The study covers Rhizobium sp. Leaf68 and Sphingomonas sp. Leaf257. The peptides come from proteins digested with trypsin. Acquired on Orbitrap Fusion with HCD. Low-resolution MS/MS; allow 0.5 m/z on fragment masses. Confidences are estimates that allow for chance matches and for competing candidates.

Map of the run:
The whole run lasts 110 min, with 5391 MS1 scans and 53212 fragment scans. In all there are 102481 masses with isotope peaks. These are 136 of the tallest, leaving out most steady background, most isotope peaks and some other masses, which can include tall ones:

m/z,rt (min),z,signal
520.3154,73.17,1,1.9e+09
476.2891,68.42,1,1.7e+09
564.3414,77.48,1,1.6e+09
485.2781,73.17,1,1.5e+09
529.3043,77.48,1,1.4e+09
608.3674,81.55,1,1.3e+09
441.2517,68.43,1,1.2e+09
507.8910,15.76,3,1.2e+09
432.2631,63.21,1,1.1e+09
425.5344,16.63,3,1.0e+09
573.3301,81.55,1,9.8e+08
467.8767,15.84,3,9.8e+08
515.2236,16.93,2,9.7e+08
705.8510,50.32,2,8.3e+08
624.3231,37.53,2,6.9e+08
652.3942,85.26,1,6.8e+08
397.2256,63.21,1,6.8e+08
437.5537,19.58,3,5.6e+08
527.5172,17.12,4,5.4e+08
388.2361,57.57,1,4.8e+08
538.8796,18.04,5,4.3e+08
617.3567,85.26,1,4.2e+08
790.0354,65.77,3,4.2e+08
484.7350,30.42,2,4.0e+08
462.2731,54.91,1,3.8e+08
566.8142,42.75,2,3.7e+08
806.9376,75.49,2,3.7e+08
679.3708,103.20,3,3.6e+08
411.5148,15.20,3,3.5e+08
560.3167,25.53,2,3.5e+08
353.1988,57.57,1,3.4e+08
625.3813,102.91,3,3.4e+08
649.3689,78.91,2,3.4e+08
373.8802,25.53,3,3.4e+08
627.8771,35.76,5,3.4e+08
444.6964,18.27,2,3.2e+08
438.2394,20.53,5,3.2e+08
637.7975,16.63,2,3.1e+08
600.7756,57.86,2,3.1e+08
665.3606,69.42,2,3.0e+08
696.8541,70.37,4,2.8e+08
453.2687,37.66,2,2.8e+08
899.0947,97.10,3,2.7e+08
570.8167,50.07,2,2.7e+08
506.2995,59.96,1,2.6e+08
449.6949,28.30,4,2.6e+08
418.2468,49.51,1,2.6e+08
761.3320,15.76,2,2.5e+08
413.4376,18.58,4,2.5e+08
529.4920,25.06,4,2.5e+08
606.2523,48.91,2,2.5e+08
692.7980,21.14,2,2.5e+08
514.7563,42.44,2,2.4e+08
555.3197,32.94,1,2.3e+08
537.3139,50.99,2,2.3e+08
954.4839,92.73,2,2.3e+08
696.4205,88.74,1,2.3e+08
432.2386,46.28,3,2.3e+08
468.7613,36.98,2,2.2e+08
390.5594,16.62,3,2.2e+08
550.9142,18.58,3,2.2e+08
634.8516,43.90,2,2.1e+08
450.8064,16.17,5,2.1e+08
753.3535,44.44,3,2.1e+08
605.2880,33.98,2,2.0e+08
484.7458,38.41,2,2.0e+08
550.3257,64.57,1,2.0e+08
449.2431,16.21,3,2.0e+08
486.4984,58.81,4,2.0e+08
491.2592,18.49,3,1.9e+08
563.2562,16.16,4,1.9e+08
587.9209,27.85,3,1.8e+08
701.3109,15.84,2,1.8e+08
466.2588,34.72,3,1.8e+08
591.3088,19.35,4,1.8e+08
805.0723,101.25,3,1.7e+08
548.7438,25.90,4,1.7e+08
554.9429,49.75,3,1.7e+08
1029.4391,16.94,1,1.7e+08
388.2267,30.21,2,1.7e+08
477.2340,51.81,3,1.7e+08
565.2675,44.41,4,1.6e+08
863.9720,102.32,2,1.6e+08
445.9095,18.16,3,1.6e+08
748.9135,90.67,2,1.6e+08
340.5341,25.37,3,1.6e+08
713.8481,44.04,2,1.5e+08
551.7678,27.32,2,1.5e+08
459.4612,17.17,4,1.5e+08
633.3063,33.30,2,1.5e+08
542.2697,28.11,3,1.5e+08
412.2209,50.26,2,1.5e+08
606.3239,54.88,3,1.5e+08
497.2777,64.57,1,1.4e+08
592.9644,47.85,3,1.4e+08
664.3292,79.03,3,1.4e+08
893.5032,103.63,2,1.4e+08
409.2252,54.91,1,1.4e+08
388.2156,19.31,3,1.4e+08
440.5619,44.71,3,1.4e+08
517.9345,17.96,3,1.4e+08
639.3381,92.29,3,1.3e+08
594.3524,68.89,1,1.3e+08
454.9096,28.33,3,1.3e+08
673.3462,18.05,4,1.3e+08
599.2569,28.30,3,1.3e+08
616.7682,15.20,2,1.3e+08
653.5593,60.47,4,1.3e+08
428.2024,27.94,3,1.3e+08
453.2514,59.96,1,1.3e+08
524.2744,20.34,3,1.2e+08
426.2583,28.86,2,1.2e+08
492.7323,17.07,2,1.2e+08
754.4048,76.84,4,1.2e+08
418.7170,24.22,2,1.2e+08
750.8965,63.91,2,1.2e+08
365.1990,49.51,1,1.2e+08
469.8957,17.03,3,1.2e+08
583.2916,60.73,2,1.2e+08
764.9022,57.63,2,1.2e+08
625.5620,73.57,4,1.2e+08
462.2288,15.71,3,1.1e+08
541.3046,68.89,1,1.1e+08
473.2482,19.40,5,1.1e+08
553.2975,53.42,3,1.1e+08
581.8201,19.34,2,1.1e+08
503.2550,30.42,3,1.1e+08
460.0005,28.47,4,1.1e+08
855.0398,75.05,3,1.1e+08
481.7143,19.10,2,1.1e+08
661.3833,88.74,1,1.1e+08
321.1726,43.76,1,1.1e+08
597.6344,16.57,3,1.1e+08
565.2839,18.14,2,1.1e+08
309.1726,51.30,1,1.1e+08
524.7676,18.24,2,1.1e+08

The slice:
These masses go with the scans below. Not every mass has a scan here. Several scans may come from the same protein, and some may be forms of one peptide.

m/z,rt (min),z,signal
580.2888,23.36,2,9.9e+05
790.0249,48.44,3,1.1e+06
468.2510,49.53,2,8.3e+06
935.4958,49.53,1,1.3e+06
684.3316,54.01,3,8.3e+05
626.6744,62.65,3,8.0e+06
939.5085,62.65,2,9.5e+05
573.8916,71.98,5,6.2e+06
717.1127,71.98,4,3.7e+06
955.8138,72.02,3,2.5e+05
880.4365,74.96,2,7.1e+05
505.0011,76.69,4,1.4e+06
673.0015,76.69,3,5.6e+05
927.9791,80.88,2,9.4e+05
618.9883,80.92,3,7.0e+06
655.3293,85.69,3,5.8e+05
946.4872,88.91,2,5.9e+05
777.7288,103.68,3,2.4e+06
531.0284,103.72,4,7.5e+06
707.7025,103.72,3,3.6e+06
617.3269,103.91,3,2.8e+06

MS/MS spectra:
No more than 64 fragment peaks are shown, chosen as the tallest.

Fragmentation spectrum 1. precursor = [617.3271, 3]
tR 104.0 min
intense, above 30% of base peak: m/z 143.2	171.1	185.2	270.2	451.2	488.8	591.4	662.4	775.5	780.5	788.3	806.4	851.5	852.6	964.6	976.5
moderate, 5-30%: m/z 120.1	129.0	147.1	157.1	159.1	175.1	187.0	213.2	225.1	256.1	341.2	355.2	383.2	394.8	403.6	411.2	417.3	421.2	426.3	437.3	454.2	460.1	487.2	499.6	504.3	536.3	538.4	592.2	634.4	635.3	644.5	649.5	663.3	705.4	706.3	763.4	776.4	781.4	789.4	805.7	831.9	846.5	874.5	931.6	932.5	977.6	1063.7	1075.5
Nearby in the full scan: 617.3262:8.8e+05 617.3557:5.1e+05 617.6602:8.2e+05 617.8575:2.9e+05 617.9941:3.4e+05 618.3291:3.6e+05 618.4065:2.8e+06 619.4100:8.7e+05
Peak annotations: 120.1 -> immonium F; 157.1 -> y(1)-H2O; 171.1 -> b(3)++; 175.1 -> y(1); 417.3 -> y(3); 451.2 -> b(8)-H2O++; 460.1 -> b(8)++; 487.2 -> b(4); 488.8 -> b(9)++; 504.3 -> y(4); 538.4 -> b(10)++; 591.4 -> y(5); 592.2 -> y(5) isotope; 634.4 -> b(5); 662.4 -> y(6); 663.3 -> y(6) isotope; 705.4 -> b(6); 706.3 -> b(6) isotope; 775.5 -> y(7); 776.4 -> y(7) isotope; 788.3 -> b(7)-H2O; 789.4 -> b(7)-H2O isotope; 806.4 -> b(7); 874.5 -> y(8); 931.6 -> y(9); 932.5 -> y(9) isotope; 976.5 -> b(9); 977.6 -> b(9) isotope; 1075.5 -> b(10)
First choice: HAMFFATLGVIASSIER (near certain, 99%)

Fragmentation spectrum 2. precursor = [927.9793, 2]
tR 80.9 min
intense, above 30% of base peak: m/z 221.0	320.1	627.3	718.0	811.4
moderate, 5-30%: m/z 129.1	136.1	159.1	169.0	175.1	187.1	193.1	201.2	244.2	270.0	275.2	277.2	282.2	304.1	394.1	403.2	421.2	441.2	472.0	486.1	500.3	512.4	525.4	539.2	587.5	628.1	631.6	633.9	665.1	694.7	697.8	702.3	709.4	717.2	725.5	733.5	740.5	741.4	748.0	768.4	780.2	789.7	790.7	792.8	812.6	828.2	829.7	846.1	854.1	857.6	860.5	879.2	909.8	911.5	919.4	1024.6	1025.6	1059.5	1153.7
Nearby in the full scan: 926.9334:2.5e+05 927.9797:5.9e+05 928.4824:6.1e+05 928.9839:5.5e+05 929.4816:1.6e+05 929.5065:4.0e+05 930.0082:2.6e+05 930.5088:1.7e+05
Peak annotations: 136.1 -> immonium Y; 159.1 -> immonium W; 175.1 -> y(1); 193.1 -> a(2); 221.0 -> b(2); 304.1 -> y(2); 320.1 -> b(3); 403.2 -> b(4)-H2O; 421.2 -> b(4); 441.2 -> y(3); 500.3 -> b(5)-H2O; 627.3 -> y(4); 628.1 -> y(4) isotope; 633.9 -> y(10)++; 702.3 -> b(7); 718.0 -> y(12)++; 768.4 -> y(13)++; 811.4 -> y(6); 1024.6 -> y(8); 1025.6 -> y(8) isotope; 1153.7 -> y(9)
First choice: GYVTPALENVALWHER (near certain, 99%)

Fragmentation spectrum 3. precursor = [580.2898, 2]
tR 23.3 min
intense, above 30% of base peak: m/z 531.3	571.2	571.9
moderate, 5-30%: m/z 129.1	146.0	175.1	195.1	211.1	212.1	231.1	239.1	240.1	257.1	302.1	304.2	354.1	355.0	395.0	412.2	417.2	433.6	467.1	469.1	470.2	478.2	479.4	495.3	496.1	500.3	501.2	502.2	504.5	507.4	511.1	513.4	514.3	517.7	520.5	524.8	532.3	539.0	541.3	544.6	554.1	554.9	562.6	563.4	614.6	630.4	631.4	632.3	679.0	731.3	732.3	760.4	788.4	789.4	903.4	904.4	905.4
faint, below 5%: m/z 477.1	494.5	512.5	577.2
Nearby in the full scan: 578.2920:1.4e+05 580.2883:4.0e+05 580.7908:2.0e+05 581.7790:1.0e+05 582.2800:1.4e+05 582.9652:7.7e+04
Peak annotations: 175.1 -> y(1); 239.1 -> b(2)-H2O; 240.1 -> b(2)-NH3; 257.1 -> b(2); 304.2 -> y(2); 354.1 -> b(3)-H2O; 355.0 -> b(3)-NH3; 412.2 -> b(4)-NH3; 417.2 -> y(3); 502.2 -> a(5); 531.3 -> y(4); 532.3 -> y(4) isotope; 571.2 -> parent-H2O++; 630.4 -> y(5); 631.4 -> y(5) isotope; 731.3 -> y(6); 732.3 -> y(6) isotope; 788.4 -> y(7); 903.4 -> y(8); 904.4 -> y(8) isotope
First choice: QQDGTVNLER (near certain, 99%)

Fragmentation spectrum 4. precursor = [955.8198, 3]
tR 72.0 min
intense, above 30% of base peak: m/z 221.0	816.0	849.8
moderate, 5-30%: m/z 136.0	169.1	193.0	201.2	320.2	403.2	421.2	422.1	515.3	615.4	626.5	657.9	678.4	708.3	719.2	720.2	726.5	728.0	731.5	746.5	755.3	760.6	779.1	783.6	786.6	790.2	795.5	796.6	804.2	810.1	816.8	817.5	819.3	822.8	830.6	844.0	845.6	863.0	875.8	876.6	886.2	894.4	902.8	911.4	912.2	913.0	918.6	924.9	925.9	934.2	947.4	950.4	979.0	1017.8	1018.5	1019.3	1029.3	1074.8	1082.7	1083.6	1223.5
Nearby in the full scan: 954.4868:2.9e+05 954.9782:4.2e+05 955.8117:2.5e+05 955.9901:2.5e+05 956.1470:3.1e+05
Against scan 2, this peptide measures about 1010.49 Da heavier. Recurring here: scan 2's b(2), b(3) and b(4).
Peak annotations: 136.0 -> immonium Y; 193.0 -> a(2); 221.0 -> b(2); 320.2 -> b(3); 403.2 -> y(3); 421.2 -> b(4); 422.1 -> b(4) isotope; 515.3 -> y(9)++; 657.9 -> y(11)++; 726.5 -> y(12)++; 783.6 -> y(20)+++; 816.0 -> y(21)+++; 819.3 -> y(13)++; 849.8 -> y(22)+++; 875.8 -> y(14)++; 911.4 -> y(15)++; 1018.5 -> y(17)++; 1029.3 -> y(9); 1082.7 -> y(18)++
First choice: GYVTPALENVALWHERDISHSSVER (very likely, 90%)

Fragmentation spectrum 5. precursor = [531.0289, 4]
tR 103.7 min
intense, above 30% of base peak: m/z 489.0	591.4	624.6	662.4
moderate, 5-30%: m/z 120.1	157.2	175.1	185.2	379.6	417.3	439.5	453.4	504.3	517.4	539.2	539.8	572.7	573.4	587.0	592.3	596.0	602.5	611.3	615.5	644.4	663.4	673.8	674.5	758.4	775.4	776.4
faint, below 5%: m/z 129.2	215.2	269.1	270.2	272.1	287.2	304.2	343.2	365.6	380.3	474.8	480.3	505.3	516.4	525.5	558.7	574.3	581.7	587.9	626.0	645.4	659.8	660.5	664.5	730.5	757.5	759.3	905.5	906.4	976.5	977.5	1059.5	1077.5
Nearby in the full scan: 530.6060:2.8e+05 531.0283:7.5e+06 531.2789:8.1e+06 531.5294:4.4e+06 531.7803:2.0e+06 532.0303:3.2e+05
Relative to scan 1, this peptide measures about 271.13 Da heavier. The peaks in common include scan 1's y(1), y(3), y(4), y(5), y(6) and y(7). Shifted by that mass, divided by the ion's charge: that scan's b(4) to 758.4 (b(6) here), b(5) to 905.5 (b(7) here), b(6) to 976.5 (b(8) here), b(7) to 1077.5 (b(9) here), b(8)++ to 596.0 (b(10)++ here).
Peak annotations: 120.1 -> immonium F; 157.2 -> y(1)-H2O; 175.1 -> y(1); 272.1 -> b(2); 304.2 -> y(2); 417.3 -> y(3); 453.4 -> b(7)++; 480.3 -> b(4); 489.0 -> b(8)++; 504.3 -> y(4); 505.3 -> y(4) isotope; 539.2 -> b(9)++; 573.4 -> y(11)++ or y(5)-H2O; 587.0 -> b(10)-H2O++; 591.4 -> y(5); 592.3 -> y(5) isotope; 596.0 -> b(10)++; 611.3 -> b(5); 615.5 -> b(11)-H2O++; 624.6 -> b(11)++; 644.4 -> y(6)-H2O; 662.4 -> y(6); 663.4 -> y(6) isotope; 758.4 -> b(6); 759.3 -> b(6) isotope; 775.4 -> y(7); 776.4 -> y(7) isotope; 905.5 -> b(7); 906.4 -> b(7) isotope; 976.5 -> b(8); 977.5 -> b(8) isotope; 1059.5 -> b(9)-H2O; 1077.5 -> b(9)
First choice: DRHAMFFATLGVIASSIER (near certain, 99%)

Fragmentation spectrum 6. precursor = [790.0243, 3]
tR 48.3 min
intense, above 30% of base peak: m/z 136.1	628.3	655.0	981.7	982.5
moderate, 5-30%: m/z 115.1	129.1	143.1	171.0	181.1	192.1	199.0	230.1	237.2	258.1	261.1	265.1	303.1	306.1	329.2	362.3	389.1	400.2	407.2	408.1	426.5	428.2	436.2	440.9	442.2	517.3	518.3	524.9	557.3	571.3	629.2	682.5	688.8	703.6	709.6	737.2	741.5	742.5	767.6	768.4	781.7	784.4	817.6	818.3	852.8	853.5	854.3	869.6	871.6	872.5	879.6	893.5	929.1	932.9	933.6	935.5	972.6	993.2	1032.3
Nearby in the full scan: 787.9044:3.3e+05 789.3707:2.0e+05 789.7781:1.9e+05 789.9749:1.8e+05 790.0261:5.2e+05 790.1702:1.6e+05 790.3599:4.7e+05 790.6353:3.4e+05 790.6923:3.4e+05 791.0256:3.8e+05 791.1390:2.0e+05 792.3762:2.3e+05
Peak annotations: 115.1 -> a(2); 129.1 -> y(1)-H2O; 136.1 -> immonium Y; 143.1 -> b(2); 306.1 -> b(3); 389.1 -> b(4)-H2O; 407.2 -> b(4); 408.1 -> b(4) isotope; 517.3 -> y(4); 518.3 -> y(4) isotope; 628.3 -> y(5)-H2O; 629.2 -> y(5)-H2O isotope; 655.0 -> y(17)+++; 703.6 -> y(12)++; 817.6 -> y(14)++; 852.8 -> y(15)++ or b(16)-H2O++; 871.6 -> y(7); 932.9 -> y(16)++; 981.7 -> y(17)++; 1032.3 -> y(18)++
First choice: AAYTPC(+57.02)AVETSEGC(+57.02)PKEPSWK (near certain, 99%)

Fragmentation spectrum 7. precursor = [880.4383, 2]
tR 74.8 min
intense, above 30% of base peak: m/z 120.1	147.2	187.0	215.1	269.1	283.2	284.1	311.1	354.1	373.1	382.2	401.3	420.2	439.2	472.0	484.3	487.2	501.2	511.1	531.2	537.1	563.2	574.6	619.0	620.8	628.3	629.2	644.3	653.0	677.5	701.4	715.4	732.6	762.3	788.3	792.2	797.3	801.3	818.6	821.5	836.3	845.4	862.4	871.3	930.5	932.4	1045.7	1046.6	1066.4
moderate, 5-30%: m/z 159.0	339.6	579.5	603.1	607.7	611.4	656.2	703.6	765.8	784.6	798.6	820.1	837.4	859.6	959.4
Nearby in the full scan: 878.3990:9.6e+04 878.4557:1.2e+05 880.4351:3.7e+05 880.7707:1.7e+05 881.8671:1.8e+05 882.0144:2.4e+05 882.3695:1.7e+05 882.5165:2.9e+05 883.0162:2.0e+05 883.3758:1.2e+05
Peak annotations: 159.0 -> a(2); 187.0 -> b(2); 373.1 -> b(4); 472.0 -> b(5); 644.3 -> b(7); 845.4 -> y(7); 871.3 -> parent-H2O++; 932.4 -> y(8); 1045.7 -> y(9)
First choice: ADADVTAALSVEEIEAR (very likely, 90%)

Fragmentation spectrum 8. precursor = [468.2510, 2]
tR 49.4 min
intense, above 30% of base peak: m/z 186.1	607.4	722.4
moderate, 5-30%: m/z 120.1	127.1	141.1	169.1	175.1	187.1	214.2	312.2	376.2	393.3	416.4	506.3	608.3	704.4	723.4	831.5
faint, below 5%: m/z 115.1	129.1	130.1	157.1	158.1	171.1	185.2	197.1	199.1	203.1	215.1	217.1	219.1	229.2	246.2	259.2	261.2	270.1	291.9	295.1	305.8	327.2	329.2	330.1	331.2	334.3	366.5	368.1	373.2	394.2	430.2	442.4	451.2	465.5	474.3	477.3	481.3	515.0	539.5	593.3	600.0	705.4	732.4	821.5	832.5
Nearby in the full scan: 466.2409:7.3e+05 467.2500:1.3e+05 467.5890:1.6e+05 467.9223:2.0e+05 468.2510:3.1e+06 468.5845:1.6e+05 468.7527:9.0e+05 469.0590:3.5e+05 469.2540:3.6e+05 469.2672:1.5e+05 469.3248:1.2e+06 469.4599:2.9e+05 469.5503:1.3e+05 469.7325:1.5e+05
Peak annotations: 120.1 -> immonium F; 157.1 -> y(1)-H2O; 175.1 -> y(1); 186.1 -> a(2); 197.1 -> b(2)-NH3; 214.2 -> b(2); 229.2 -> y(2)-NH3; 246.2 -> y(2); 312.2 -> b(3)-NH3; 329.2 -> b(3); 376.2 -> y(3)-NH3; 393.3 -> y(3); 394.2 -> y(3) isotope; 430.2 -> b(4); 506.3 -> y(4); 607.4 -> y(5); 608.3 -> y(5) isotope; 704.4 -> y(6)-H2O; 722.4 -> y(6); 723.4 -> y(6) isotope; 821.5 -> y(7)
First choice: NVDTIFAR (near certain, 99%)

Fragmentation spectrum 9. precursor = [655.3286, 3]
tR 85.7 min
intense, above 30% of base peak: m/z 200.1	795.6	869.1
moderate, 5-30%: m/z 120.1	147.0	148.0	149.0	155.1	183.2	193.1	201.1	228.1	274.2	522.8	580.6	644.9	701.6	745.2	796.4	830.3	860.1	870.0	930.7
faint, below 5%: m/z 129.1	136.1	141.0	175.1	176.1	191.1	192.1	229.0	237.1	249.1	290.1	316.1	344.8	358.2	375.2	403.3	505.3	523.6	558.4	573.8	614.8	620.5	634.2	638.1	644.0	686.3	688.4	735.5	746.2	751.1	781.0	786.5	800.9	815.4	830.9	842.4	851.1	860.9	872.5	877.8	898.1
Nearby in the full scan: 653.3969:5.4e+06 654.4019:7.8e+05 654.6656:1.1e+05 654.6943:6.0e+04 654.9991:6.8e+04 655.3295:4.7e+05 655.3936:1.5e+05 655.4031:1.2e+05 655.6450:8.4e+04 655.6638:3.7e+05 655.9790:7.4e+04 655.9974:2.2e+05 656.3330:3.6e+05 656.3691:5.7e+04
Peak annotations: 120.1 -> immonium F; 175.1 -> y(1); 200.1 -> a(2); 228.1 -> b(2); 274.2 -> y(2); 375.2 -> b(3); 522.8 -> y(8)++; 580.6 -> y(9)++; 644.9 -> y(10)++; 688.4 -> y(5); 701.6 -> y(11)++; 745.2 -> y(12)++; 795.6 -> y(13)++; 860.1 -> y(14)-H2O++; 869.1 -> y(14)++
First choice: NIFTSIEDLQDREEVR (near certain, 99%)

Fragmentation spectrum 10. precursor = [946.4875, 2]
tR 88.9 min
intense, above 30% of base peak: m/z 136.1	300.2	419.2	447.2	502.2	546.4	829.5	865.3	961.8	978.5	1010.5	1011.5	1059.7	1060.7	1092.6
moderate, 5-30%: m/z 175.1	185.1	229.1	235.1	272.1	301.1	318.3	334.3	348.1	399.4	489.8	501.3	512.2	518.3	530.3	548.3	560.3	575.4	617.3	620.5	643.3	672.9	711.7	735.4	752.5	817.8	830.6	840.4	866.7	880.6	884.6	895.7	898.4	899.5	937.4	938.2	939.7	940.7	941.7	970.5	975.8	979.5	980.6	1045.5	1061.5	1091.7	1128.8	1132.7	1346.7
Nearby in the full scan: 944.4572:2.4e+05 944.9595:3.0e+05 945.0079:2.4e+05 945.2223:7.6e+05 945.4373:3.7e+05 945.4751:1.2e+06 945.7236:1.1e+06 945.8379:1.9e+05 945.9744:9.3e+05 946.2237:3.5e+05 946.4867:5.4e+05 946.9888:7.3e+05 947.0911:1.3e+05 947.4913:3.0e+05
Peak annotations: 175.1 -> y(1); 229.1 -> b(2); 272.1 -> a(3); 300.2 -> b(3); 419.2 -> a(4); 447.2 -> b(4); 502.2 -> y(4); 518.3 -> a(5); 546.4 -> b(5); 617.3 -> y(5) or y(11)++; 829.5 -> y(7); 830.6 -> y(7) isotope; 937.4 -> parent-H2O++; 1045.5 -> y(9); 1346.7 -> y(12)
First choice: VEAFVLTSTDPDDLTLR (near certain, 99%)

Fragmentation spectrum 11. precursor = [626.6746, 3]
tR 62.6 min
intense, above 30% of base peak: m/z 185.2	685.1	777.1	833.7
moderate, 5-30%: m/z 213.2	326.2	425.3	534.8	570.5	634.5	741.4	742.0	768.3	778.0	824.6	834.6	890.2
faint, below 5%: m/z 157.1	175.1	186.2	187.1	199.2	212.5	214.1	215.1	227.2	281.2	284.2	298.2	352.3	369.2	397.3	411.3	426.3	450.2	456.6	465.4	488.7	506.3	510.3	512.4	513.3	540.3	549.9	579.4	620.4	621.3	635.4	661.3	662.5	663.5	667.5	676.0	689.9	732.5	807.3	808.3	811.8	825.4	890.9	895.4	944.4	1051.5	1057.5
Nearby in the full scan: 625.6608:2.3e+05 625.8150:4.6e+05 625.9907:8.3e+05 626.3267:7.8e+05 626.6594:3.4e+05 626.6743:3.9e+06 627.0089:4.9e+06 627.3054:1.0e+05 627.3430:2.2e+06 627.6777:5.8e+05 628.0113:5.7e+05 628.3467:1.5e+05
Peak annotations: 157.1 -> y(1)-H2O; 175.1 -> y(1); 185.2 -> a(2); 199.2 -> b(4)++; 213.2 -> b(2); 298.2 -> a(3); 326.2 -> b(3); 397.3 -> b(4); 425.3 -> y(3); 426.3 -> y(3) isotope; 534.8 -> y(9)++; 540.3 -> y(4); 570.5 -> y(10)++; 634.5 -> y(11)++; 676.0 -> y(12)-H2O++; 685.1 -> y(12)++; 732.5 -> y(13)-H2O++; 741.4 -> y(13)++; 777.1 -> y(14)++; 824.6 -> y(15)-H2O++; 833.7 -> y(15)++; 890.2 -> y(16)++
First choice: VLLALTQAGVSREDSYR (near certain, 99%)

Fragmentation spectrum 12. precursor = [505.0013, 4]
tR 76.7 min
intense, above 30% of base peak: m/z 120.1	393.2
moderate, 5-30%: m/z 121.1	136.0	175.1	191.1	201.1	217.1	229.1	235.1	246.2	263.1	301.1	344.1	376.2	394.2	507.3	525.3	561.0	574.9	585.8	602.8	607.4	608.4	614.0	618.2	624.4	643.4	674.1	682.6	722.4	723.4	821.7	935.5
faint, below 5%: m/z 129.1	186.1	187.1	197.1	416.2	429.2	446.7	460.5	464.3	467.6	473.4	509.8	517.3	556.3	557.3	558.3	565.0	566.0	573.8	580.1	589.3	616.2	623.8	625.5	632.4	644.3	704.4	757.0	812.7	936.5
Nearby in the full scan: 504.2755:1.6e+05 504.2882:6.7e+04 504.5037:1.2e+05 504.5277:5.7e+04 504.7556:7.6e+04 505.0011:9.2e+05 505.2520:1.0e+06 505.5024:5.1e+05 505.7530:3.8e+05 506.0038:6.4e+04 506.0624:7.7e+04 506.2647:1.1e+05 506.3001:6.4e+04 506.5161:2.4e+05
Against scan 8, this peptide measures about 1081.49 Da heavier. The peaks in common include scan 8's y(1), y(2), y(3), y(5) and y(6).
Peak annotations: 120.1 -> immonium F; 136.0 -> immonium Y; 175.1 -> y(1); 229.1 -> y(2)-NH3; 235.1 -> a(2); 246.2 -> y(2); 263.1 -> b(2); 393.2 -> y(3); 394.2 -> y(3) isotope; 607.4 -> y(5); 608.4 -> y(5) isotope; 614.0 -> y(10)++; 682.6 -> y(11)++; 704.4 -> y(6)-H2O; 722.4 -> y(6); 723.4 -> y(6) isotope; 821.7 -> y(13)++
First choice: FDLDYHYKNVDTIFAR (near certain, 99%)

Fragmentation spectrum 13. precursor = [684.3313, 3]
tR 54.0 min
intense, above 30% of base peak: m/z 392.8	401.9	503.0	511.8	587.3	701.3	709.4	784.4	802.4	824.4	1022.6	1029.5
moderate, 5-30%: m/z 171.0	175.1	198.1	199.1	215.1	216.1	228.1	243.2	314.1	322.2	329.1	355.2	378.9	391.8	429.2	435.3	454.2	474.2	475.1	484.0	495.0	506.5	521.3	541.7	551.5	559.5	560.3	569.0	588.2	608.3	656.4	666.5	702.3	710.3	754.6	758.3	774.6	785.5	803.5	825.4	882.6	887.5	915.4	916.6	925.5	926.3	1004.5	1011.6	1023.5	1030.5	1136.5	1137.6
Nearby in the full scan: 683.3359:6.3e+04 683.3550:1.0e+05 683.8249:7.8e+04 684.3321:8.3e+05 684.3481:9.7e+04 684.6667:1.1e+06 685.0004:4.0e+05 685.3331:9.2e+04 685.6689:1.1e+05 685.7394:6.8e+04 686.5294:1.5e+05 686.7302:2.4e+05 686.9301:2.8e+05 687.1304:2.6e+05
Peak annotations: 175.1 -> y(1); 322.2 -> y(2); 355.2 -> y(6)++; 401.9 -> b(7)++; 474.2 -> b(4); 475.1 -> b(4) isotope; 511.8 -> y(9)++; 521.3 -> y(4); 569.0 -> y(10)++; 587.3 -> b(5); 588.2 -> b(5) isotope; 608.3 -> y(5); 701.3 -> b(6); 702.3 -> b(6) isotope; 709.4 -> y(6); 710.3 -> y(6) isotope; 784.4 -> b(7)-H2O; 785.5 -> b(7)-H2O isotope; 802.4 -> b(7); 803.5 -> b(7) isotope; 824.4 -> y(7); 825.4 -> y(7) isotope; 887.5 -> a(8); 915.4 -> b(8); 916.6 -> b(8) isotope; 925.5 -> y(8); 926.3 -> y(8) isotope; 1022.6 -> y(9); 1023.5 -> y(9) isotope; 1029.5 -> b(9); 1030.5 -> b(9) isotope; 1136.5 -> y(10)
First choice: RSDDLNTLNPTDTSQAFR (near certain, 99%)

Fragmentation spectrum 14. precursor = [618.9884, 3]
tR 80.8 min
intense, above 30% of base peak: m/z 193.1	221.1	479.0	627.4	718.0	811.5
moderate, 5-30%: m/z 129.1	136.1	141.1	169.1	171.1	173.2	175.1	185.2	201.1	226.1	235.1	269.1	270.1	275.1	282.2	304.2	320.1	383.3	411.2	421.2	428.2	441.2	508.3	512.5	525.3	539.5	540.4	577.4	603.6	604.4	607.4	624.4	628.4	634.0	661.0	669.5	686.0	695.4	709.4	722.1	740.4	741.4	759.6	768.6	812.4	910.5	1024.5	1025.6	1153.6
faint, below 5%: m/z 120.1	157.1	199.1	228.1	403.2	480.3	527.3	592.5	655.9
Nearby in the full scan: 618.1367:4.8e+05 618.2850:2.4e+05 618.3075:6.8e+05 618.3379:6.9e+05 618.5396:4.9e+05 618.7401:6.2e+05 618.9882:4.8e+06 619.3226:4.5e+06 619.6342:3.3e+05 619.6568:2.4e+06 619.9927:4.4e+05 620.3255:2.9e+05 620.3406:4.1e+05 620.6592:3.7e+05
The same neutral mass as scan 2, in a different charge state and at about the same time. Shared peaks include scan 2's y(3), y(4), y(6), y(8), y(9), y(10)++, y(12)++ and y(13)++.
Peak annotations: 136.1 -> immonium Y; 157.1 -> y(1)-H2O; 175.1 -> y(1); 193.1 -> a(2); 221.1 -> b(2); 304.2 -> y(2); 320.1 -> b(3); 403.2 -> b(4)-H2O; 421.2 -> b(4); 441.2 -> y(3); 479.0 -> y(12)+++; 577.4 -> y(9)++; 627.4 -> y(4); 628.4 -> y(4) isotope; 634.0 -> y(10)++; 669.5 -> y(11)++; 718.0 -> y(12)++; 740.4 -> y(5); 741.4 -> y(5) isotope; 759.6 -> y(13)-H2O++; 768.6 -> y(13)++; 811.5 -> y(6); 812.4 -> y(6) isotope; 910.5 -> y(7); 1024.5 -> y(8); 1025.6 -> y(8) isotope; 1153.6 -> y(9)
First choice: GYVTPALENVALWHER (near certain, 99%)

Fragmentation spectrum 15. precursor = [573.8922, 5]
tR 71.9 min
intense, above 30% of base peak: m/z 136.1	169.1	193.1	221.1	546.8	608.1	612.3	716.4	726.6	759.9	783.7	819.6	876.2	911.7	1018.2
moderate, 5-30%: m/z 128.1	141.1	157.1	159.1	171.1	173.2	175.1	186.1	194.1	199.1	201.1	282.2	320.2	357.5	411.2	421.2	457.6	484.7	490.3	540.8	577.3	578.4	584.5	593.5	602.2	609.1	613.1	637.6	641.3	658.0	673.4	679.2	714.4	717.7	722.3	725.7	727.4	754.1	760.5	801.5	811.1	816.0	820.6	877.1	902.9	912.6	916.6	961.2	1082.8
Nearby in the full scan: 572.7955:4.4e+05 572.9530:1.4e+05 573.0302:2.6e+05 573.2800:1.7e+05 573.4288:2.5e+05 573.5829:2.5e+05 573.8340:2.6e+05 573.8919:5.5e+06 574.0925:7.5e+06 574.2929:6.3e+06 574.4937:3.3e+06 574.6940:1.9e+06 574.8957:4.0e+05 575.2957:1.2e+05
The same neutral mass as scan 4, at another charge and at about the same time. Recurring here: that scan's y(11)++, y(12)++, y(13)++, y(14)++, y(15)++, y(17)++, y(18)++ and y(20)+++.
Peak annotations: 136.1 -> immonium Y; 157.1 -> y(1)-H2O; 159.1 -> immonium W; 175.1 -> y(1); 193.1 -> a(2); 221.1 -> b(2); 320.2 -> b(3); 421.2 -> b(4); 457.6 -> y(8)++; 484.7 -> y(12)+++; 490.3 -> y(4); 546.8 -> y(13)+++; 577.3 -> y(5); 578.4 -> y(5) isotope; 593.5 -> y(10)++; 608.1 -> y(15)+++; 641.3 -> y(16)+++; 658.0 -> y(11)++; 679.2 -> y(17)+++; 714.4 -> y(6); 722.3 -> y(18)+++; 726.6 -> y(12)++; 759.9 -> y(19)+++; 783.7 -> y(20)+++; 801.5 -> y(7); 816.0 -> y(21)+++ or b(22)-H2O+++; 819.6 -> y(13)++; 876.2 -> y(14)++; 911.7 -> y(15)++; 961.2 -> y(16)++; 1018.2 -> y(17)++; 1082.8 -> y(18)++
First choice: GYVTPALENVALWHERDISHSSVER (near certain, 99%)

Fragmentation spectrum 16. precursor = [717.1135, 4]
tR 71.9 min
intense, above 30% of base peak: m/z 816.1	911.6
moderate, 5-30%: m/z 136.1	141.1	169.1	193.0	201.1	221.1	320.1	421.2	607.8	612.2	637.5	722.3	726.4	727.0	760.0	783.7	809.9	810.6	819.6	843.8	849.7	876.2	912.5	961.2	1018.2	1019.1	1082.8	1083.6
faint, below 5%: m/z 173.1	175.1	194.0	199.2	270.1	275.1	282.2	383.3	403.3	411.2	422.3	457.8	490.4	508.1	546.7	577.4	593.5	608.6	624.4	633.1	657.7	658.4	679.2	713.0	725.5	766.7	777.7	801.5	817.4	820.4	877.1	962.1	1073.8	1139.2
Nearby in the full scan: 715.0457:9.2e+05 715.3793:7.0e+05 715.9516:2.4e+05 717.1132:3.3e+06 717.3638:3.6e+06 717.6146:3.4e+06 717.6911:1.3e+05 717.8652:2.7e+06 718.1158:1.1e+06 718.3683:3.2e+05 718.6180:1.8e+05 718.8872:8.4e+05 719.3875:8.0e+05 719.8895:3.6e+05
Same neutral mass as scan 15, in a different charge state and at about the same time. The peaks in common include that scan's y(14)++, y(15)++, y(16)++, y(17)++, y(18)++, y(18)+++, y(19)+++ and y(20)+++.
Peak annotations: 136.1 -> immonium Y; 175.1 -> y(1); 193.0 -> a(2); 221.1 -> b(2); 320.1 -> b(3); 421.2 -> b(4); 422.3 -> b(4) isotope; 457.8 -> y(8)++; 577.4 -> y(5); 722.3 -> y(18)+++; 726.4 -> y(12)++; 760.0 -> y(19)+++; 783.7 -> y(20)+++; 801.5 -> y(7); 816.1 -> y(21)+++; 819.6 -> y(13)++; 849.7 -> y(22)+++; 876.2 -> y(14)++; 911.6 -> y(15)++; 961.2 -> y(16)++; 1018.2 -> y(17)++; 1082.8 -> y(18)++; 1139.2 -> y(19)++
First choice: GYVTPALENVALWHERDISHSSVER (near certain, 99%)

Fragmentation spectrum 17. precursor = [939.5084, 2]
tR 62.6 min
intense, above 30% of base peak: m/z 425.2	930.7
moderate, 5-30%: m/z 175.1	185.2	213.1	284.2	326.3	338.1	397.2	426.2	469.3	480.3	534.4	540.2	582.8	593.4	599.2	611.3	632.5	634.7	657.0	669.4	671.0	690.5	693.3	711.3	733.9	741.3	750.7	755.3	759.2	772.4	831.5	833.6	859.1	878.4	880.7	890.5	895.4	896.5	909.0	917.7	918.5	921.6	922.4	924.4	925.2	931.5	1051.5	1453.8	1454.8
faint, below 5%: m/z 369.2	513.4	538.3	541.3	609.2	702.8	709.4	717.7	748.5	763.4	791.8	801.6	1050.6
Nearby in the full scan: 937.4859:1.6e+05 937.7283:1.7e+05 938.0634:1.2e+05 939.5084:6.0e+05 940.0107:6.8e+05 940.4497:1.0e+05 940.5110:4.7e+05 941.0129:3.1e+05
Same neutral mass as scan 11, at another charge and at about the same time. The peaks in common include scan 11's b(2), b(3), b(4), y(1), y(3), y(4), y(13)++ and y(15)++.
Peak annotations: 175.1 -> y(1); 185.2 -> a(2); 213.1 -> b(2); 326.3 -> b(3); 338.1 -> y(2); 369.2 -> a(4); 397.2 -> b(4); 425.2 -> y(3); 426.2 -> y(3) isotope; 540.2 -> y(4); 541.3 -> y(4) isotope; 593.4 -> b(6)-H2O; 611.3 -> b(6); 669.4 -> y(5); 741.3 -> y(13)++; 833.6 -> y(15)++; 895.4 -> y(7)-NH3; 930.7 -> parent-H2O++; 1050.6 -> y(9)-H2O; 1051.5 -> y(9)-NH3; 1453.8 -> b(14); 1454.8 -> b(14) isotope
First choice: VLLALTQAGVSREDSYR (near certain, 99%)

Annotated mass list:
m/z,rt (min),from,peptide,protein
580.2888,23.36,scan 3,QQDGTVNLER,lptD
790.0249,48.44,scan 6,AAYTPC(+57.02)AVETSEGC(+57.02)PKEPSWK,lptD
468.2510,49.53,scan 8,NVDTIFAR,Adenylosuccinate lyase (A0A147J4U8)
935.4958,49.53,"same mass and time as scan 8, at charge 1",NVDTIFAR,Adenylosuccinate lyase (A0A147J4U8)
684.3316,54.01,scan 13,RSDDLNTLNPTDTSQAFR,lptD
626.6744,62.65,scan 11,VLLALTQAGVSREDSYR,Adenylosuccinate lyase (A0A147J4U8)
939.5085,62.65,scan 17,VLLALTQAGVSREDSYR,Adenylosuccinate lyase (A0A147J4U8)
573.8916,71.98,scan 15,GYVTPALENVALWHERDISHSSVER,Adenylosuccinate lyase (A0A147J4U8)
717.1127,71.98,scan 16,GYVTPALENVALWHERDISHSSVER,Adenylosuccinate lyase (A0A147J4U8)
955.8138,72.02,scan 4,GYVTPALENVALWHERDISHSSVER,Adenylosuccinate lyase (A0A147J4U8)
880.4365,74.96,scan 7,ADADVTAALSVEEIEAR,Adenylosuccinate lyase (A0A147J4U8)
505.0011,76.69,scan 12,FDLDYHYKNVDTIFAR,Adenylosuccinate lyase (A0A147J4U8)
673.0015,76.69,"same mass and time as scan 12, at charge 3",FDLDYHYKNVDTIFAR,Adenylosuccinate lyase (A0A147J4U8)
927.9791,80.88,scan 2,GYVTPALENVALWHER,Adenylosuccinate lyase (A0A147J4U8)
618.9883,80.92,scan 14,GYVTPALENVALWHER,Adenylosuccinate lyase (A0A147J4U8)
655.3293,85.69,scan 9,NIFTSIEDLQDREEVR,lptD
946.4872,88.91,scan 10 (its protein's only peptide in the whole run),VEAFVLTSTDPDDLTLR,precorrin-2 dehydrogenase (A0A147HWP3) (rests on one peptide)
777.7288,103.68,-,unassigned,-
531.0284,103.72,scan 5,DRHAMFFATLGVIASSIER,Adenylosuccinate lyase (A0A147J4U8)
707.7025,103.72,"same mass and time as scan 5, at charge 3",DRHAMFFATLGVIASSIER,Adenylosuccinate lyase (A0A147J4U8)
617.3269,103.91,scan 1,HAMFFATLGVIASSIER,Adenylosuccinate lyase (A0A147J4U8)

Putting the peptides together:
- Scans 1, 2, 4, 5, 7, 8, 11, 12, 14, 15, 16 and 17: 8 peptides of Adenylosuccinate lyase (NS258_16905, A0A147J4U8, Sphingomonas sanguinis). These scans cover residues 221-239, 290-314, 361-377 and 401-433 of its 438 residues.
- Scans 3, 6, 9 and 13: 4 peptides of LPS-assembly protein LptD (lptD, A0ABX1UIC5, Sphingomonas sanguinis). These scans cover residues 146-176, 290-307 and 646-661 of its 745 residues.